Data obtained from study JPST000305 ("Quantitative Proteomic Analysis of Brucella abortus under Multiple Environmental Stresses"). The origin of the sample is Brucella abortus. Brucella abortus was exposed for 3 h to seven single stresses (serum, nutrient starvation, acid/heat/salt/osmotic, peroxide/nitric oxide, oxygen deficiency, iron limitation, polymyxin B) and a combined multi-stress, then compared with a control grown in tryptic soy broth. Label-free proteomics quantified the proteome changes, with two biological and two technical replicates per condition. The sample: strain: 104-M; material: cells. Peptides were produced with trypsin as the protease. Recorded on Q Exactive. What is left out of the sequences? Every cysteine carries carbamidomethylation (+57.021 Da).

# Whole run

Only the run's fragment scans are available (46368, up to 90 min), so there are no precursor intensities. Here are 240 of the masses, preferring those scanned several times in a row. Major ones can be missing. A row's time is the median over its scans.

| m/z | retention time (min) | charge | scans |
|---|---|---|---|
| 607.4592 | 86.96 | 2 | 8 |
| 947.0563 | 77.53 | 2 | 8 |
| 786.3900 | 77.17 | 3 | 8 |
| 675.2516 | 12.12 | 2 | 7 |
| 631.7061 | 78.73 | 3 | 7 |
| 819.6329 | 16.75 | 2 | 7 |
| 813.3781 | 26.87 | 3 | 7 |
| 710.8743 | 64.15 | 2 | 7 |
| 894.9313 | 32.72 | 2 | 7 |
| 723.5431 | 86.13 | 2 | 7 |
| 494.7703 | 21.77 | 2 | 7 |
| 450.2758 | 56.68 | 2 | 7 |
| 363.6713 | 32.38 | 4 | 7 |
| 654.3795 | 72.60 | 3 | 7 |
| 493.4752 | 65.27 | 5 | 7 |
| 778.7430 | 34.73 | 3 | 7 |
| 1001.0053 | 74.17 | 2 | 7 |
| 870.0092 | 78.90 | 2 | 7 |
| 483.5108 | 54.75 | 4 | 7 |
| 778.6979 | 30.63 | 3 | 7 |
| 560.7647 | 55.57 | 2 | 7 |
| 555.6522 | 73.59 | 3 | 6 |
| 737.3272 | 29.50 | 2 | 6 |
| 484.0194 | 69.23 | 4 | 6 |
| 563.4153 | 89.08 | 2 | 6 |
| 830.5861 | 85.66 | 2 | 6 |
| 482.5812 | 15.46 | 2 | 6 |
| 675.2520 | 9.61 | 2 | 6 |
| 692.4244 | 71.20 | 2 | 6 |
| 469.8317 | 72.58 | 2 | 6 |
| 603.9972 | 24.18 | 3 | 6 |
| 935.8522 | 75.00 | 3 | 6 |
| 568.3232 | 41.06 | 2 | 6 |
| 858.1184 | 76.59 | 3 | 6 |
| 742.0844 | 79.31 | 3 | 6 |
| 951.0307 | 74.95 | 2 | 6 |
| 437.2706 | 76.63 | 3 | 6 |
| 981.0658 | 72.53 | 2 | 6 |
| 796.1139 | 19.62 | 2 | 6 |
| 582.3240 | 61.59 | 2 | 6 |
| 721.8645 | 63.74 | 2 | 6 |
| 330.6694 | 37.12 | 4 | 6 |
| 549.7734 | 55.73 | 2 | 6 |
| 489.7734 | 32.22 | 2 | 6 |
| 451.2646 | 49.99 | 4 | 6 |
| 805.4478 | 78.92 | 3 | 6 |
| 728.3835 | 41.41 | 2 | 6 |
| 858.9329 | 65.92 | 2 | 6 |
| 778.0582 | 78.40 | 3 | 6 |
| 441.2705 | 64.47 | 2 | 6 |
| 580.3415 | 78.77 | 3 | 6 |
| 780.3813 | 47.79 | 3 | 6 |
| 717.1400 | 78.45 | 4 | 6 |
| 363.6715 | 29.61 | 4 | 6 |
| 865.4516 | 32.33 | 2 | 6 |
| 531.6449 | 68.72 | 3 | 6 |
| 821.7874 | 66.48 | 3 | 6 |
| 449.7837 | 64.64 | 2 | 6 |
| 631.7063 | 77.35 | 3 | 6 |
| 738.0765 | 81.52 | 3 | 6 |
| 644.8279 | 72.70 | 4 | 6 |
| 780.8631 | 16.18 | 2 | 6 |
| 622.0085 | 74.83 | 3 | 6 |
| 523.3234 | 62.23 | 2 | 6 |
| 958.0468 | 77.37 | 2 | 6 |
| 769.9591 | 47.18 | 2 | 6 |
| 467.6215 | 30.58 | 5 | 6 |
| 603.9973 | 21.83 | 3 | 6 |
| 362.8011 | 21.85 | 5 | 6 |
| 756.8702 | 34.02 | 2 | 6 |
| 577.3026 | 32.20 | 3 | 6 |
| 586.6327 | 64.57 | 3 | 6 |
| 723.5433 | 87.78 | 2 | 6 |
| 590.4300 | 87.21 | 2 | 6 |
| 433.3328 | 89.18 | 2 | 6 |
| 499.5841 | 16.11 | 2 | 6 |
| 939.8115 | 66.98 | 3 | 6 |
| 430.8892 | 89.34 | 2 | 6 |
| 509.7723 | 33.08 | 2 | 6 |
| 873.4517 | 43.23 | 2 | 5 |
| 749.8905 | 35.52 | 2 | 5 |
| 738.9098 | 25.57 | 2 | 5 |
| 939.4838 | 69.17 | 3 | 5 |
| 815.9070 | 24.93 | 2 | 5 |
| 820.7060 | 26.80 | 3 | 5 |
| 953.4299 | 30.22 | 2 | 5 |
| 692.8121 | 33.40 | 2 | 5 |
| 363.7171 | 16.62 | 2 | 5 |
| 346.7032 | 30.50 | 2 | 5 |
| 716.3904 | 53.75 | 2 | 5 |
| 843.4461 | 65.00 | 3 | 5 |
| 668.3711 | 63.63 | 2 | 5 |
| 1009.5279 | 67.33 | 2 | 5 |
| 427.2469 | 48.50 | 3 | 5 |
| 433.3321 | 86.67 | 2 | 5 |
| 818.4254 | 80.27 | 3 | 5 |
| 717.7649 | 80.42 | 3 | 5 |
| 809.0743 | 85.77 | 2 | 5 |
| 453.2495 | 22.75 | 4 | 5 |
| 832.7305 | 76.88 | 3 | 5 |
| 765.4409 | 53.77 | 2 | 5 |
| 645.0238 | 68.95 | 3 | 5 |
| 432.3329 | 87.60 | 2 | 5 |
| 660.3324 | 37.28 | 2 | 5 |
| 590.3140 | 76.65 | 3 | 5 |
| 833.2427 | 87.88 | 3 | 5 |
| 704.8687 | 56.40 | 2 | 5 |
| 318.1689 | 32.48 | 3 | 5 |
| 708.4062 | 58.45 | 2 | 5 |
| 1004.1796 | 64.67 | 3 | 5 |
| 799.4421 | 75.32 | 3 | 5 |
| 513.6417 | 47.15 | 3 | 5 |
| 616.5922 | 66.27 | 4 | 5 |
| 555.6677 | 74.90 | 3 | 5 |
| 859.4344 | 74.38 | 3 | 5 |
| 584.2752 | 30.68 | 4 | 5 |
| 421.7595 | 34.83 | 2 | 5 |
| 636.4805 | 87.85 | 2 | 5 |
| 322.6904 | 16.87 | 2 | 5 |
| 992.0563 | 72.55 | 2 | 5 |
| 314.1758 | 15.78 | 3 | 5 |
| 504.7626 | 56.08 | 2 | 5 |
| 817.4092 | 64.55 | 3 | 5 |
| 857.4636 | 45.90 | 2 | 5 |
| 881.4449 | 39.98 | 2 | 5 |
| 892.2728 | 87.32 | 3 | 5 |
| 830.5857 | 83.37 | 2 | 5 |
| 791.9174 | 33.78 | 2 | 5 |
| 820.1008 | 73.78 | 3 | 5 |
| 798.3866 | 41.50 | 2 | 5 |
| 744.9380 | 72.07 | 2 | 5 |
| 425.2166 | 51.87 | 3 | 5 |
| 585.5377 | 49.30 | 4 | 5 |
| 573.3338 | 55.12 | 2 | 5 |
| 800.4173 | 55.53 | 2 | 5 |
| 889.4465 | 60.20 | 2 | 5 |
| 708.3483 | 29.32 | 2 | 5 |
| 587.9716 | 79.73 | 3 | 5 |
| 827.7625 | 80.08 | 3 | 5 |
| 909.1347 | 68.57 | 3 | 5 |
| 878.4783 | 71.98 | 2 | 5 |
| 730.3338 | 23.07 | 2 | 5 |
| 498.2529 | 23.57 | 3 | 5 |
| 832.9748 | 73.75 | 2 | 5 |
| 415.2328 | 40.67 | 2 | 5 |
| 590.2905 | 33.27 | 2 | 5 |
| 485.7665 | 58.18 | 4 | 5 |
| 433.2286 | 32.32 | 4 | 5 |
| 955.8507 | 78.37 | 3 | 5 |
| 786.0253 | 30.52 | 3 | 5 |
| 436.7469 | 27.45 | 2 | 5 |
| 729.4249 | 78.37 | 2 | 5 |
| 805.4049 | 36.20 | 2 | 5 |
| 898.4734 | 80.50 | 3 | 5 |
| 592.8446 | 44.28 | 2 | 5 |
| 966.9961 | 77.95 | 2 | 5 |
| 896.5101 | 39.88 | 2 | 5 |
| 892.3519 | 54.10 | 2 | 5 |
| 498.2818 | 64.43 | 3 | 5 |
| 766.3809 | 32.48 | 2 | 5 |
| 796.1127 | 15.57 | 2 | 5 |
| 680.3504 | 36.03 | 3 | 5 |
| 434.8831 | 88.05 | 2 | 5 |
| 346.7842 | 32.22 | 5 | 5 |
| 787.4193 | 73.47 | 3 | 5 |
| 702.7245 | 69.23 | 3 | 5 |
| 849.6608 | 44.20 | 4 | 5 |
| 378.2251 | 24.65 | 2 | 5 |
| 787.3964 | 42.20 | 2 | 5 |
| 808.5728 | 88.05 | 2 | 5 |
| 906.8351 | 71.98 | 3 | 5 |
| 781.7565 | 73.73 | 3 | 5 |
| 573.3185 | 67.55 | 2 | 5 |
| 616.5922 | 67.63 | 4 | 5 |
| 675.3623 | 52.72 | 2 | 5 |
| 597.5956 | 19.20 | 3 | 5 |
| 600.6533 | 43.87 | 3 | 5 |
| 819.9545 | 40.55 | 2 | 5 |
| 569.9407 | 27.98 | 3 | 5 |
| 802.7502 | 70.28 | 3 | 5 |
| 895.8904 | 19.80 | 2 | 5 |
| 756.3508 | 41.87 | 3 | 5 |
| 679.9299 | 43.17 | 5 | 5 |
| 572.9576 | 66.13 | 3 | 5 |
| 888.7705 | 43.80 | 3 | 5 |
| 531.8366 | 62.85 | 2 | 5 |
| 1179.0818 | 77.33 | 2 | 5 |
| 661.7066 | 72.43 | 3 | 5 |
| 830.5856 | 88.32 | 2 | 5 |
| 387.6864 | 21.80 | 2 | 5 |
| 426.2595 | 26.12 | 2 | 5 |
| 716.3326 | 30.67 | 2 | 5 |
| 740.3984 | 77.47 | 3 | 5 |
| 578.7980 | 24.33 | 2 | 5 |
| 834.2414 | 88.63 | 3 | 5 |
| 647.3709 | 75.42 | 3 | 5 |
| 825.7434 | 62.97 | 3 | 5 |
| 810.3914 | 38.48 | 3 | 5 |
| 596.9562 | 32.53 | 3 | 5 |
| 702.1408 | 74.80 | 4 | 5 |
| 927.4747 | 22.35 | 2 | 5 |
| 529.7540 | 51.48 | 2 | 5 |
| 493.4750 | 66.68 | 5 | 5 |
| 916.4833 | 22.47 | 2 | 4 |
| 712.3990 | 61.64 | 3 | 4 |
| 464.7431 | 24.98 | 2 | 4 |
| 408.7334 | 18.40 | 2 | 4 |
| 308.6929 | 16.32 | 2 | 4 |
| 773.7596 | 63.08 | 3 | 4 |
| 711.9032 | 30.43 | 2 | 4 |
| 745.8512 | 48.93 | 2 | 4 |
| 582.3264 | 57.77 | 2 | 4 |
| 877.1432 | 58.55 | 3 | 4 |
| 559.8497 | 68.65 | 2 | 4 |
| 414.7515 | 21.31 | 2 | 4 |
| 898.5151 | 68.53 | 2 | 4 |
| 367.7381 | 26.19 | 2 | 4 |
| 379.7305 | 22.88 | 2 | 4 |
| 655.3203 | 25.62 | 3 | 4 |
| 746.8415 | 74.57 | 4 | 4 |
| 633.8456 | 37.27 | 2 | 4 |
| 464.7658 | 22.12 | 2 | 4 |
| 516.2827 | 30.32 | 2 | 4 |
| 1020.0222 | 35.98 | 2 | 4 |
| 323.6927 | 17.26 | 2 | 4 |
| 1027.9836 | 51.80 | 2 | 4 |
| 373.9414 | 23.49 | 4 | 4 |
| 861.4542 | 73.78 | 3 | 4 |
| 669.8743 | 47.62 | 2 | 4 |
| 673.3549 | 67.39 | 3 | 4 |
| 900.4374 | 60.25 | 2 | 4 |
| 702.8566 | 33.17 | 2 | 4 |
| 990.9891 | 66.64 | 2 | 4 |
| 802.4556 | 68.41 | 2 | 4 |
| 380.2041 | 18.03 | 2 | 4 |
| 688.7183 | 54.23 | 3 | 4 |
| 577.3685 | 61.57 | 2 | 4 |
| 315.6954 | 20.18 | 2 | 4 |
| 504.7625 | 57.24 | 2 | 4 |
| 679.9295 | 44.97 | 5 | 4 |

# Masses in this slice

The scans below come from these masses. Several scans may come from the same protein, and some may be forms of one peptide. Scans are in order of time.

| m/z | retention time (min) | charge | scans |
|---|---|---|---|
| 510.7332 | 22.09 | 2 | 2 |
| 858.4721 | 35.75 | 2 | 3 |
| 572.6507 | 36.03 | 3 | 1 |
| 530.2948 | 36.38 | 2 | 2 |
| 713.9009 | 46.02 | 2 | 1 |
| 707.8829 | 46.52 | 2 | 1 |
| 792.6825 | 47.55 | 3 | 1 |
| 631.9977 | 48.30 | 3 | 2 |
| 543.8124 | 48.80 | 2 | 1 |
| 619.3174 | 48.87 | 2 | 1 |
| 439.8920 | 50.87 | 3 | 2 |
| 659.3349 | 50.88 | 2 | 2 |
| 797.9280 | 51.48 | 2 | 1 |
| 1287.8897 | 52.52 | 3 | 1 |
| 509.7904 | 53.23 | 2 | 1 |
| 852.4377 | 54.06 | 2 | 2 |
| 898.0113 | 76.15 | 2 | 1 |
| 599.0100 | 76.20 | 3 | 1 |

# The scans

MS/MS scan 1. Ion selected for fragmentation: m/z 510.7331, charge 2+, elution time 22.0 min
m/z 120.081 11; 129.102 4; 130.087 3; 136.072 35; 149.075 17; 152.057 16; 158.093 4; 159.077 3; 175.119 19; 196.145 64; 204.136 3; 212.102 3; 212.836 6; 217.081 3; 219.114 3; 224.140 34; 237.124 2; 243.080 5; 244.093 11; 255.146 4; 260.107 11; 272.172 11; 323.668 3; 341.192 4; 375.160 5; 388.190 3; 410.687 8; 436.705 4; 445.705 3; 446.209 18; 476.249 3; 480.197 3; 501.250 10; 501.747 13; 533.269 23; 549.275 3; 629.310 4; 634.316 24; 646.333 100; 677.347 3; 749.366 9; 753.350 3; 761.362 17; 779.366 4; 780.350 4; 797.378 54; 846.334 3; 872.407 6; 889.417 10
Assigned peaks: 175.119 = y1+ +R; 272.172 = y2+ +P; 549.275 = y4+ +NY; 646.333 = y5+ +P; 323.668 = y5++; 761.362 = y6+ +D; 889.417 = y7+ +Q; 260.107 = b2+ +MQ; 846.334 = b7+; 158.093 = y1-NH3+; 255.146 = y2-NH3+; 629.310 = y5-NH3+; 436.705 = y7-NH3++; 243.080 = b2-NH3+
Proposed peptides:
- MQDPNYPR (prob. 0.99)
Source protein: Fimbrial subunit PilA (BruAb1_1640, Q57BM4)

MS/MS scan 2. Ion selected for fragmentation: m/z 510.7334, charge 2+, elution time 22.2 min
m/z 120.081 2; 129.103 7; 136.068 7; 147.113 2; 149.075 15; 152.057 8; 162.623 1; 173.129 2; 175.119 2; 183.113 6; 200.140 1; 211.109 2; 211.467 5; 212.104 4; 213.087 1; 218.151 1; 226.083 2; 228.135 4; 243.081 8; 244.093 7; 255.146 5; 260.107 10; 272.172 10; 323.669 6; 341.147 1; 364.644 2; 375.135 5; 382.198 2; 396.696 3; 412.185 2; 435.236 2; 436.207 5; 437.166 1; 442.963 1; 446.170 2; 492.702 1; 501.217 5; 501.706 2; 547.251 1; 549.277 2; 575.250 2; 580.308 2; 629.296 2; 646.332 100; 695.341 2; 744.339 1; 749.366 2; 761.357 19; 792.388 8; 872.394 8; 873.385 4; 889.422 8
Same precursor as scan 1 and at about the same time. The peaks in common include scan 1's b2+, y1+, y2+, y4+, y5+, y5++, y6+ and y7+.
Assigned peaks: 175.119 = y1+ +R; 272.172 = y2+ +P; 435.236 = y3+ +Y; 549.277 = y4+ +N; 646.332 = y5+ +P; 323.669 = y5++; 761.357 = y6+ +D; 889.422 = y7+ +Q; 260.107 = b2+ +MQ; 375.135 = b3+ +D; 255.146 = y2-NH3+; 744.339 = y6-NH3+; 872.394 = y7-NH3+; 436.207 = y7-H2O++; 243.081 = b2-NH3+; 212.104 = int(PN); 213.087 = int(DP); 244.093 = int(QD); 341.147 = int(QDP)
Proposed peptides:
- MQDPNYPR (prob. 0.99)
Source protein: Fimbrial subunit PilA (BruAb1_1640, Q57BM4)

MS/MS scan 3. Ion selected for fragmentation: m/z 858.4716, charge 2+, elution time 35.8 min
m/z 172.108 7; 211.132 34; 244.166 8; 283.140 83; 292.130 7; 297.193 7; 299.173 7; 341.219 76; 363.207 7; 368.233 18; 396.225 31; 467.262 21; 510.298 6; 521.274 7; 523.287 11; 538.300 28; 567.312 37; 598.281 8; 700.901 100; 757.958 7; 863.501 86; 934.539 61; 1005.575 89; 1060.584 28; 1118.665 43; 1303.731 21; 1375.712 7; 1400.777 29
Assigned peaks: 244.166 = y2+ +PK; 341.219 = y3+ +P; 567.312 = y5+ +PE; 863.501 = y8+ +PAK; 934.539 = y9+ +A; 1005.575 = y10+ +A; 1118.665 = y11+ +I; 1303.731 = y13+ +GQ; 1400.777 = y14+ +P; 700.901 = y14++; 598.281 = b6+; 1375.712 = b14+; 283.140 = int(PGQ); 297.193 = int(PAK); 299.173 = int(GQI); 396.225 = int(IPGQ); 467.262 = int(PGQIA); 523.287 = int(PAKPE); 538.300 = int(PGQIAA)
Proposed peptides:
- SDIPGQIAAPAKPEPPK (prob. 0.99)
Source protein: Fimbrial subunit PilA (BruAb1_1640, Q57BM4)

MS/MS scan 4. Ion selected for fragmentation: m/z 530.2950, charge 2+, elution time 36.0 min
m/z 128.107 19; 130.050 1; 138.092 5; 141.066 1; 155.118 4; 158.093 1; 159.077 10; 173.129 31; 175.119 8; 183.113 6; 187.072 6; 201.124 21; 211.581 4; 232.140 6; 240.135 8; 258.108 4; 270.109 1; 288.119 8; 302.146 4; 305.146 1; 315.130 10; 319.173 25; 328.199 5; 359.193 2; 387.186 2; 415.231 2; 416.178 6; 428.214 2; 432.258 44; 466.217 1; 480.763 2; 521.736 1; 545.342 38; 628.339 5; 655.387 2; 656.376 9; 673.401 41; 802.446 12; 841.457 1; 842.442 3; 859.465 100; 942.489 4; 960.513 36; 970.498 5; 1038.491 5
Assigned peaks: 175.119 = y1+ +R; 232.140 = y2+ +G; 319.173 = y3+ +S; 432.258 = y4+ +L; 545.342 = y5+ +I; 673.401 = y6+ +Q; 802.446 = y7+ +E; 859.465 = y8+ +G; 960.513 = y9+ +T; 480.763 = y9++; 201.124 = b2+ +VT; 387.186 = b4+ +GE; 158.093 = y1-NH3+; 302.146 = y3-NH3+; 415.231 = y4-NH3+; 655.387 = y6-H2O+; 656.376 = y6-NH3+; 328.199 = y6-H2O++; 841.457 = y8-H2O+; 842.442 = y8-NH3+; 183.113 = b2-H2O+; 240.135 = b3-H2O+; 173.129 = a2+; 359.193 = a4+; 141.066 = int(TG-H2O); 159.077 = int(TG); 187.072 = int(GE); 258.108 = int(EQ); 270.109 = int(TGE-H2O); 288.119 = int(TGE); 315.130 = int(GEQ); 416.178 = int(TGEQ); 428.214 = int(GEQI)
Proposed peptides:
- VTGEQILSGR (prob. 0.99)
Source protein: Glucokinase (glk, P0CB37)

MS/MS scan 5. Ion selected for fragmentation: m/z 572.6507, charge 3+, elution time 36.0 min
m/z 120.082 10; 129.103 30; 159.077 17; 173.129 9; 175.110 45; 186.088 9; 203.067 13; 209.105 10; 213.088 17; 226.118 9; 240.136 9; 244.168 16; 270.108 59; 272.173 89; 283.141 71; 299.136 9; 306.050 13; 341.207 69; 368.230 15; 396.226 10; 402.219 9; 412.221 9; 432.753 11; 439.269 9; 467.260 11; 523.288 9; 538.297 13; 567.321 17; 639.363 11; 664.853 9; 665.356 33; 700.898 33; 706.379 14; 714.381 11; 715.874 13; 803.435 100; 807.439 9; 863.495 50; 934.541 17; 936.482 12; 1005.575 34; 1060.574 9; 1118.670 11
The same neutral mass as scan 3, in a different charge state and at about the same time. The peaks in common include scan 3's y2+, y5+, y8+, y9+, y10+, y11+ and y14++.
Assigned peaks: 244.168 = y2+ +PK; 567.321 = y5+ +PEP; 863.495 = y8+ +PAK; 934.541 = y9+ +A; 1005.575 = y10+ +A; 1118.670 = y11+ +I; 700.898 = y14++ +PGQ; 203.067 = b2+ +SD; 129.103 = y1-H2O+
Proposed peptides:
- SDIPGQIAAPAKPEPPK (prob. 0.99)
Source protein: Fimbrial subunit PilA (BruAb1_1640, Q57BM4)

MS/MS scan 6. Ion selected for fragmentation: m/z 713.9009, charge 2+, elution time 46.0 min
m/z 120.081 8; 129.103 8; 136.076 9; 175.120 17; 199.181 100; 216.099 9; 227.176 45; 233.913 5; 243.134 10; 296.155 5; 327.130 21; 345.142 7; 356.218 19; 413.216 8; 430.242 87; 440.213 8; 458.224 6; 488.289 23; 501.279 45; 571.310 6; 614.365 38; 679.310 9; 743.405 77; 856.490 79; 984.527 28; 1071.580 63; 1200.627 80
Assigned peaks: 175.120 = y1+ +R; 430.242 = y4+ +PGT; 501.279 = y5+ +A; 614.365 = y6+ +L; 743.405 = y7+ +E; 856.490 = y8+ +I; 1071.580 = y10+ +SQ; 1200.627 = y11+ +E; 227.176 = b2+ +LI; 356.218 = b3+ +E; 571.310 = b5+ +SQ; 413.216 = y4-NH3+; 199.181 = a2+; 216.099 = int(SQ); 243.134 = int(IE); 327.130 = int(ESQ-H2O); 345.142 = int(ESQ); 458.224 = int(IESQ)
Proposed peptides:
- LIESQIELAPGTR (prob. 0.99)
Source protein: Fimbrial subunit PilA (BruAb1_1640, Q57BM4)

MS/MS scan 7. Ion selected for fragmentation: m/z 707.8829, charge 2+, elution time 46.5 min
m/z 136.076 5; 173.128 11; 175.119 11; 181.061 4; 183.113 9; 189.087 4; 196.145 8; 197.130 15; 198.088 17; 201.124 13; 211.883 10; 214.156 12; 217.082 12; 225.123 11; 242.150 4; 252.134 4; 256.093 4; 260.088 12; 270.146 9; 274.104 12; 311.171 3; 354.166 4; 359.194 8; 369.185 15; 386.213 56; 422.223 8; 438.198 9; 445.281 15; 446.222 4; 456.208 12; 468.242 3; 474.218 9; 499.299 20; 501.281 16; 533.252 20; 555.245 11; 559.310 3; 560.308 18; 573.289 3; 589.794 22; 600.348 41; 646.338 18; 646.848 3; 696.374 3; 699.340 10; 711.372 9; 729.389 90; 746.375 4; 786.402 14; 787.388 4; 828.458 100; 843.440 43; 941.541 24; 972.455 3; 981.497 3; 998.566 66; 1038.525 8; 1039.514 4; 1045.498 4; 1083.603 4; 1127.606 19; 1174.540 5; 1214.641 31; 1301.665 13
Assigned peaks: 175.119 = y1+ +R; 386.213 = y3+ +PN; 499.299 = y4+ +L; 600.348 = y5+ +T; 729.389 = y6+ +E; 828.458 = y7+ +V; 941.541 = y8+ +L; 998.566 = y9+ +G; 1127.606 = y10+ +E; 1214.641 = y11+ +S; 1301.665 = y12+ +S; 201.124 = b2+ +LS; 474.218 = b5+ +SEG; 369.185 = y3-NH3+; 711.372 = y6-H2O+; 183.113 = b2-H2O+; 270.146 = b3-H2O+; 456.208 = b5-H2O+; 173.128 = a2+; 446.222 = a5+; 189.087 = int(SE-CO); 217.082 = int(SE); 256.093 = int(SEG-H2O); 274.104 = int(SEG)
Proposed peptides:
- LSSEGLVETLPNR (prob. 0.99)
Source protein: Transcriptional regulator, GntR family (BruAb2_0941, F8WJU1)

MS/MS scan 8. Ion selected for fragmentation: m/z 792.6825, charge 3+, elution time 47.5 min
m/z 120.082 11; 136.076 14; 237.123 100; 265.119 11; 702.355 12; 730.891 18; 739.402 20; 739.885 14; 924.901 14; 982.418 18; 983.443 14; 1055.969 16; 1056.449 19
Assigned peaks: 924.901 = y16++; 982.418 = y17++ +D; 1055.969 = y18++ +F; 265.119 = b2+ +TY; 237.123 = a2+; 120.082 = imm F; 136.076 = imm Y
Proposed peptides:
- TYFDTDTGDHTHFYIAEEGR at M+1 (prob. 0.60)
Source protein: Ferric uptake regulation protein (fur, Q57EZ6), if the peptide is right

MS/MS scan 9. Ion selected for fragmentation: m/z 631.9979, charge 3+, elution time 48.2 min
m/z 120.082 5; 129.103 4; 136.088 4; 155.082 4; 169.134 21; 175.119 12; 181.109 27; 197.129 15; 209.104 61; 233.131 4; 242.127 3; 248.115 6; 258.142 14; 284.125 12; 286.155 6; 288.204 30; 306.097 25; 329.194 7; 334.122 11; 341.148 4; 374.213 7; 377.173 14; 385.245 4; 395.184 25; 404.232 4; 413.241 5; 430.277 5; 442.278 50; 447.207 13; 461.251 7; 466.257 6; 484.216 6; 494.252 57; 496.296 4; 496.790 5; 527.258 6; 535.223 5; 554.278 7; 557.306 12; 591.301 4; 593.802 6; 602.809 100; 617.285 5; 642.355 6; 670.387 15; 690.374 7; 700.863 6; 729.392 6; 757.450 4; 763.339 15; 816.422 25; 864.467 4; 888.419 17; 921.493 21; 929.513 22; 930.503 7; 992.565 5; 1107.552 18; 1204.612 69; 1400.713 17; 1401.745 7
Assigned peaks: 175.119 = y1+ +R; 329.194 = y3+ +GP; 442.278 = y4+ +I; 557.306 = y5+ +D; 670.387 = y6+ +I; 404.232 = y7++ +H; 864.467 = y8+ +G; 921.493 = y9+ +G; 461.251 = y9++; 1107.552 = y11+ +GE; 554.278 = y11++; 1204.612 = y12+ +P; 602.809 = y12++; 700.863 = y14++ +PV; 209.104 = b2+ +HA; 395.184 = b3+ +W; 494.252 = b4+ +V; 591.301 = b5+ +P; 690.374 = b6+ +V; 593.802 = y12-H2O++; 377.173 = b3-H2O+; 181.109 = a2+; 466.257 = a4+; 155.082 = int(PG); 169.134 = int(VP-CO); 197.129 = int(VP); 284.125 = int(PGE); 286.155 = int(WV); 341.148 = int(PGEG); 535.223 = int(PGEGGH)
Proposed peptides:
- HAWVPVPGEGGHIDIGPR (prob. 0.99)
Source protein: Glucokinase (glk, P0CB37)

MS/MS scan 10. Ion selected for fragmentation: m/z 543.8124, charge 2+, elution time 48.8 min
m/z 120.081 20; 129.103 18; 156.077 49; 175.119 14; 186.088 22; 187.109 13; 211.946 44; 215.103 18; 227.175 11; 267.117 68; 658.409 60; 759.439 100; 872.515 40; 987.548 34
Assigned peaks: 175.119 = y1+ +R; 759.439 = y6+; 872.515 = y7+ +I; 987.548 = y8+ +D; 215.103 = b2+ +VD; 187.109 = a2+
Proposed peptides:
- VDITIQIER (prob. 0.99)
Source protein: Ferric uptake regulation protein (fur, Q57EZ6)

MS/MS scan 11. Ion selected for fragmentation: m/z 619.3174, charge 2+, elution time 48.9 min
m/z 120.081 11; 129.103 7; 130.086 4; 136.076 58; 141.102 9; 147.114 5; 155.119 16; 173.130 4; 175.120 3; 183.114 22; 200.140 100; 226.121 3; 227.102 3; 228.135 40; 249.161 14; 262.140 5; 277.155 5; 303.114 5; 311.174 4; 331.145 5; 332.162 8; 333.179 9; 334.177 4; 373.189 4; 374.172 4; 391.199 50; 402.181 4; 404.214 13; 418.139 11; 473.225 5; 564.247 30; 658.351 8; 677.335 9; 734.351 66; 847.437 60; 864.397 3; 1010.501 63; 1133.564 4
Assigned peaks: 147.114 = y1+ +K; 262.140 = y2+ +D; 333.179 = y3+ +A; 404.214 = y4+ +A; 564.247 = y5+ +C; 677.335 = y6+ +I; 734.351 = y7+ +G; 847.437 = y8+ +L; 1010.501 = y9+ +Y; 228.135 = b2+ +NL; 391.199 = b3+ +Y; 129.103 = y1-H2O+; 130.086 = y1-NH3+; 373.189 = b3-H2O+; 374.172 = b3-NH3+; 200.140 = a2+; 249.161 = int(LY-CO); 277.155 = int(LY); 303.114 = int(CAA); 331.145 = int(GIC); 334.177 = int(YLG); 402.181 = int(GICA); 418.139 = int(CAAD); 136.076 = imm Y
Proposed peptides:
- NLYLGICAADK (prob. 0.99)
Source protein: Glucokinase (glk, P0CB37)

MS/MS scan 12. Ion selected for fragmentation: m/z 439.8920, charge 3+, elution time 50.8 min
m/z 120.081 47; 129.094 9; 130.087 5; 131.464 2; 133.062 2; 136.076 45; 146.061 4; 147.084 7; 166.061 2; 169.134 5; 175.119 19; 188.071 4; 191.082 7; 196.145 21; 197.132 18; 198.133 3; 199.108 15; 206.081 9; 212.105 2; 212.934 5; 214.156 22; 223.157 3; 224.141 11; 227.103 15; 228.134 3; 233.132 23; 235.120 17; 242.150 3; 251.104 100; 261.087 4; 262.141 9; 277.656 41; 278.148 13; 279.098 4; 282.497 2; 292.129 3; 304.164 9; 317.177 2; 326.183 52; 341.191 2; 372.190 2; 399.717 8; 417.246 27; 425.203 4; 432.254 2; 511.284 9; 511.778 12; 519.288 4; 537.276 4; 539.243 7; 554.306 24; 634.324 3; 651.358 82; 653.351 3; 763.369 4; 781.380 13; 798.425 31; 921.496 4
Assigned peaks: 175.119 = y1+ +R; 304.164 = y2+ +E; 417.246 = y3+ +I; 554.306 = y4+ +H; 277.656 = y4++; 651.358 = y5+ +P; 326.183 = y5++; 798.425 = y6+ +F; 399.717 = y6++; 279.098 = b2+ +DY; 537.276 = y4-NH3+; 317.177 = y5-H2O++; 511.284 = y8-H2O++; 511.778 = y8-NH3++; 261.087 = b2-H2O+; 251.104 = a2+; 214.156 = int(QI-CO); 235.120 = int(PH); 242.150 = int(QI); 292.129 = int(YQ); 120.081 = imm F; 136.076 = imm Y
Proposed peptides:
- DYQIFPHIER (prob. 0.99)
Source protein: Glucokinase (glk, P0CB37)

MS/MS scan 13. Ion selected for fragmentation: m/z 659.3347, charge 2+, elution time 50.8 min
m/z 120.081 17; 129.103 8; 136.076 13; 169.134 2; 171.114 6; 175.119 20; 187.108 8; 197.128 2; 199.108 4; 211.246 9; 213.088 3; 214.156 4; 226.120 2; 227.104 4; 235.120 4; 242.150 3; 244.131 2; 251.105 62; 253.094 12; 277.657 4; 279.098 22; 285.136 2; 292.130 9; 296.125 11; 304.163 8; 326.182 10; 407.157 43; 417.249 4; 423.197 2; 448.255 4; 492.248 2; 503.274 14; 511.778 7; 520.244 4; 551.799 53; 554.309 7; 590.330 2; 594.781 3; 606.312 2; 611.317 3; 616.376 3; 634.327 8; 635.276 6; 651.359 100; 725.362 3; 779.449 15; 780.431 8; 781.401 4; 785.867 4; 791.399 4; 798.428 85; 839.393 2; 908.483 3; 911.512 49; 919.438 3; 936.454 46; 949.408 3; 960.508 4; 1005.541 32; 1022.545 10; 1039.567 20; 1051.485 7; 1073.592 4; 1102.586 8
The same neutral mass as scan 12, in a different charge state and at about the same time. Recurring here: scan 12's b2+, y1+, y2+, y3+, y4+, y5+, y5++ and y6+.
Assigned peaks: 175.119 = y1+ +R; 304.163 = y2+ +E; 417.249 = y3+ +I; 554.309 = y4+ +H; 651.359 = y5+ +P; 326.182 = y5++; 798.428 = y6+ +F; 911.512 = y7+ +I; 1039.567 = y8+ +Q; 279.098 = b2+ +DY; 407.157 = b3+ +Q; 520.244 = b4+ +I; 634.327 = y5-NH3+; 781.401 = y6-NH3+; 1022.545 = y8-NH3+; 511.778 = y8-NH3++; 251.105 = a2+; 492.248 = a4+; 214.156 = int(QI-CO); 235.120 = int(PH); 242.150 = int(QI); 292.130 = int(YQ); 120.081 = imm F; 136.076 = imm Y
Proposed peptides:
- DYQIFPHIER (prob. 0.99)
Source protein: Glucokinase (glk, P0CB37)

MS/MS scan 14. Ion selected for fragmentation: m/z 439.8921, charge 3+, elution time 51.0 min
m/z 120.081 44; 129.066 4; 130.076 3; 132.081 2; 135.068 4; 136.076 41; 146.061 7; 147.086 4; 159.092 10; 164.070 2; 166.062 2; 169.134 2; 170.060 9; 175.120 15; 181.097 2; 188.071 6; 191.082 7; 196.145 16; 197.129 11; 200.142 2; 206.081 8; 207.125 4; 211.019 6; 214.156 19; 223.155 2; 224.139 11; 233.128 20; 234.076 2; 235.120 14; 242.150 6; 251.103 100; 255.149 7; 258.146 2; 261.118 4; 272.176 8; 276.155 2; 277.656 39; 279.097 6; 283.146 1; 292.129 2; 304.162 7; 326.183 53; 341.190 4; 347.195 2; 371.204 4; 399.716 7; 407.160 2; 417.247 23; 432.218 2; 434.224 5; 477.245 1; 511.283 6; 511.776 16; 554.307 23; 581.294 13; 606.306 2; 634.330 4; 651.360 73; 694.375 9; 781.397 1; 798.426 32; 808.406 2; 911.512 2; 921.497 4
Same precursor as scan 12 and at about the same time. The peaks in common include that scan's y2+, y3+, y4+, y4++, y5+, y5++, y6+ and y6++.
Assigned peaks: 175.120 = y1+ +R; 304.162 = y2+ +E; 417.247 = y3+ +I; 554.307 = y4+ +H; 277.656 = y4++; 651.360 = y5+ +P; 326.183 = y5++; 798.426 = y6+ +F; 399.716 = y6++; 911.512 = y7+ +I; 279.097 = b2+ +DY; 407.160 = b3+ +Q; 634.330 = y5-NH3+; 781.397 = y6-NH3+; 511.283 = y8-H2O++; 511.776 = y8-NH3++; 251.103 = a2+; 207.125 = int(PH-CO); 214.156 = int(QI-CO); 235.120 = int(PH); 242.150 = int(QI); 292.129 = int(YQ); 477.245 = int(PHIE); 120.081 = imm F; 136.076 = imm Y
Proposed peptides:
- DYQIFPHIER (prob. 0.99)
Source protein: Glucokinase (glk, P0CB37)
Probable second peptide in the scan: WLFSAEK, charge 2, m/z 440.73; its peaks: 276.155 = y2+; 347.195 = y3+; 434.224 = y4+; 581.294 = y5+; 694.375 = y6+

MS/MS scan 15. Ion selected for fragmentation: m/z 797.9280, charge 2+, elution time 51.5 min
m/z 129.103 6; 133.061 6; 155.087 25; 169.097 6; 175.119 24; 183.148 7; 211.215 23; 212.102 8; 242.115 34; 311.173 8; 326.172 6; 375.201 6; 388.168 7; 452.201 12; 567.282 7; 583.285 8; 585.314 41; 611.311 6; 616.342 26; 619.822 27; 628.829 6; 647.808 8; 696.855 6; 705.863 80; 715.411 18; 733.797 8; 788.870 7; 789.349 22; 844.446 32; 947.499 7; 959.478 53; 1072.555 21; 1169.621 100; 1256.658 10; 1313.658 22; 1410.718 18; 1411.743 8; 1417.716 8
Assigned peaks: 175.119 = y1+ +R; 375.201 = y3+ +AE; 616.342 = y5+ +QL; 715.411 = y6+ +V; 844.446 = y7+ +E; 959.478 = y8+ +D; 1072.555 = y9+ +I; 1169.621 = y10+ +P; 585.314 = y10++; 1256.658 = y11+ +S; 628.829 = y11++; 1313.658 = y12+ +G; 1410.718 = y13+ +P; 705.863 = y13++; 619.822 = y11-H2O++; 696.855 = y13-H2O++; 169.097 = int(AP); 242.115 = int(PGS); 326.172 = int(PID)
Proposed peptides:
- LAPGSPIDEVQLAER (prob. 0.99)
Source protein: Transcriptional regulator, GntR family (BruAb2_0941, F8WJU1)

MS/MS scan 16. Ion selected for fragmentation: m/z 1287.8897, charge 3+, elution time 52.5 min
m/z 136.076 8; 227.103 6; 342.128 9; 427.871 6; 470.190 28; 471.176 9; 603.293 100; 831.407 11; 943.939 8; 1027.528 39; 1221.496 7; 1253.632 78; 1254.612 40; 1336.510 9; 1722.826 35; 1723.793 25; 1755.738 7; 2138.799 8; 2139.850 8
Assigned peaks: 603.293 = y5+; 831.407 = y7+ +LD; 1027.528 = y9+ +PV; 1253.632 = y11+ +PE; 1221.496 = b10+; 227.103 = int(PE); 470.190 = int(PDEQ); 136.076 = imm Y
Proposed peptides:
- YQNHQDSGYQDYQQGYYPDEQPEPVLDPAMER at M+1 (prob. 0.60)
Source protein: Fimbrial subunit PilA (BruAb1_1640, Q57BM4), if the peptide is right

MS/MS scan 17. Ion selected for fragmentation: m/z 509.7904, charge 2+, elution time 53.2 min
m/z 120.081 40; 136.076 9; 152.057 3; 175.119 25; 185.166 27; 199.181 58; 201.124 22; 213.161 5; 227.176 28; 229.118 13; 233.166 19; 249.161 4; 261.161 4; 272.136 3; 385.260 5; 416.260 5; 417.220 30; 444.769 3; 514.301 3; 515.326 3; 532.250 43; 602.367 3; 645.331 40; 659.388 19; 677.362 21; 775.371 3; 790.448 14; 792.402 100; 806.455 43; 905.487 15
Assigned peaks: 175.119 = y1+ +R; 417.220 = y3+ +QN; 532.250 = y4+ +D; 645.331 = y5+ +L; 792.402 = y6+ +F; 905.487 = y7+ +L; 227.176 = b2+ +LL; 272.136 = y2-NH3+; 775.371 = y6-NH3+; 199.181 = a2+; 201.124 = int(LD-CO); 229.118 = int(LD); 233.166 = int(LF-CO); 261.161 = int(LF); 120.081 = imm F
Proposed peptides:
- LLFLDQNR (prob. 0.99)
Source protein: Ferric uptake regulation protein (fur, Q57EZ6)
Probable second peptide in the scan: LVFGSVGALR, charge 2, m/z 509.81; its peaks: 213.161 = b2+; 416.260 = y4+; 602.367 = y6+; 659.388 = y7+; 806.455 = y8+

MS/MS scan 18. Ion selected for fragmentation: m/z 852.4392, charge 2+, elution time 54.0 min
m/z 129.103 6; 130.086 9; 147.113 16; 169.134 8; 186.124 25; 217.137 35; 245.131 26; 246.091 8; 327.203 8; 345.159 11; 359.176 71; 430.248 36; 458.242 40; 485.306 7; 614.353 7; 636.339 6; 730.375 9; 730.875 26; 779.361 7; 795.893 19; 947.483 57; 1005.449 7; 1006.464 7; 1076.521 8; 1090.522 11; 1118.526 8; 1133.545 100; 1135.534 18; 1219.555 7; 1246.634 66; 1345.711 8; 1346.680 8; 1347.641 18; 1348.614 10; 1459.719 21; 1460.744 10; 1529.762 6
Assigned peaks: no assignments
Proposed peptides: no confident match

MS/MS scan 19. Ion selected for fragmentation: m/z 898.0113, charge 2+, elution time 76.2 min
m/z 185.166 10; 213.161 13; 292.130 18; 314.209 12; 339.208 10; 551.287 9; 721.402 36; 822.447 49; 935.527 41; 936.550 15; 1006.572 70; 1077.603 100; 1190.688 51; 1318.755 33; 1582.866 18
Assigned peaks: 551.287 = y5+; 721.402 = y7+ +GL; 822.447 = y8+ +T; 935.527 = y9+ +L; 1006.572 = y10+ +A; 1077.603 = y11+ +A; 1190.688 = y12+ +L; 1318.755 = y13+ +Q; 1582.866 = y15+ +TY; 213.161 = b2+ +VI; 314.209 = b3+ +T; 185.166 = a2+; 292.130 = int(YQ)
Proposed peptides:
- VITYQLAALTGLSAFAR (prob. 0.99)
Source protein: Glucokinase (glk, P0CB37)

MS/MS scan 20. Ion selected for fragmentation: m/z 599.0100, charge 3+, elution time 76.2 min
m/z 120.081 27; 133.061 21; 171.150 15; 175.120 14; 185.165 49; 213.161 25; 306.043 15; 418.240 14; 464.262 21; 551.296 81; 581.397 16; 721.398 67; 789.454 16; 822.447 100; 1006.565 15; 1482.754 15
Same neutral mass as scan 19, at another charge and at about the same time. The peaks in common include that scan's b2+, y5+, y7+, y8+ and y10+.
Assigned peaks: 175.120 = y1+ +R; 464.262 = y4+ +AFA; 551.296 = y5+ +S; 721.398 = y7+ +GL; 822.447 = y8+ +T; 1006.565 = y10+ +AL; 213.161 = b2+ +VI; 789.454 = b7+; 185.165 = a2+; 120.081 = imm F
Proposed peptides:
- VITYQLAALTGLSAFAR (prob. 0.90)
Source protein: Glucokinase (glk, P0CB37)

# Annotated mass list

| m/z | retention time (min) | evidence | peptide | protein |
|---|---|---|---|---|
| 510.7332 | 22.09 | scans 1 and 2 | MQDPNYPR | Fimbrial subunit PilA (Q57BM4) |
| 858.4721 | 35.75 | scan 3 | SDIPGQIAAPAKPEPPK | Fimbrial subunit PilA (Q57BM4) |
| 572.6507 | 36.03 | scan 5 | SDIPGQIAAPAKPEPPK | Fimbrial subunit PilA (Q57BM4) |
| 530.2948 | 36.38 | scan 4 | VTGEQILSGR | glk |
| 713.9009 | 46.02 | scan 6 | LIESQIELAPGTR | Fimbrial subunit PilA (Q57BM4) |
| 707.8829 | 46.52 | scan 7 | LSSEGLVETLPNR | Transcriptional regulator, GntR family (F8WJU1) |
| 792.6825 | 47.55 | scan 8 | TYFDTDTGDHTHFYIAEEGR at M+1 (uncertain) | fur, if the peptide is right |
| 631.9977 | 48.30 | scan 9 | HAWVPVPGEGGHIDIGPR | glk |
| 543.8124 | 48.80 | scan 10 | VDITIQIER | fur |
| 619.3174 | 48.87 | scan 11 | NLYLGICAADK | glk |
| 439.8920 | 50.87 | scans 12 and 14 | DYQIFPHIER | glk |
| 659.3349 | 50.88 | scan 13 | DYQIFPHIER | glk |
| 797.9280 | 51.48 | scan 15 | LAPGSPIDEVQLAER | Transcriptional regulator, GntR family (F8WJU1) |
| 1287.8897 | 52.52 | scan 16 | YQNHQDSGYQDYQQGYYPDEQPEPVLDPAMER at M+1 (uncertain) | Fimbrial subunit PilA (Q57BM4), if the peptide is right |
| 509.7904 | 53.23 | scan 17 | LLFLDQNR | fur |
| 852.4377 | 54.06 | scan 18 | unknown | - |
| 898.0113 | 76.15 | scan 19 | VITYQLAALTGLSAFAR | glk |
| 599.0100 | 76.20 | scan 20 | VITYQLAALTGLSAFAR | glk |

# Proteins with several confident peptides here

- Scans 1, 2, 3, 5 and 6: 3 peptides of Fimbrial subunit PilA (BruAb1_1640, Q57BM4). These scans cover residues 1-8 and 85-114 of its 158 residues. Scan 16 may belong here too.
- Scans 4, 9, 11, 12, 13, 14, 19 and 20: 5 peptides of Glucokinase (glk, P0CB37). These scans cover residues 160-177, 181-190, 195-204, 208-218 and 309-325 of its 343 residues.
- Scans 7 and 15: 2 peptides of Transcriptional regulator, GntR family (BruAb2_0941, F8WJU1). These scans cover residues 33-47 and 62-74 of its 233 residues.
- Scans 10 and 17: 2 peptides of Ferric uptake regulation protein (fur, Q57EZ6). These scans cover residues 39-46 and 137-145 of its 152 residues. Scan 8 may belong here too.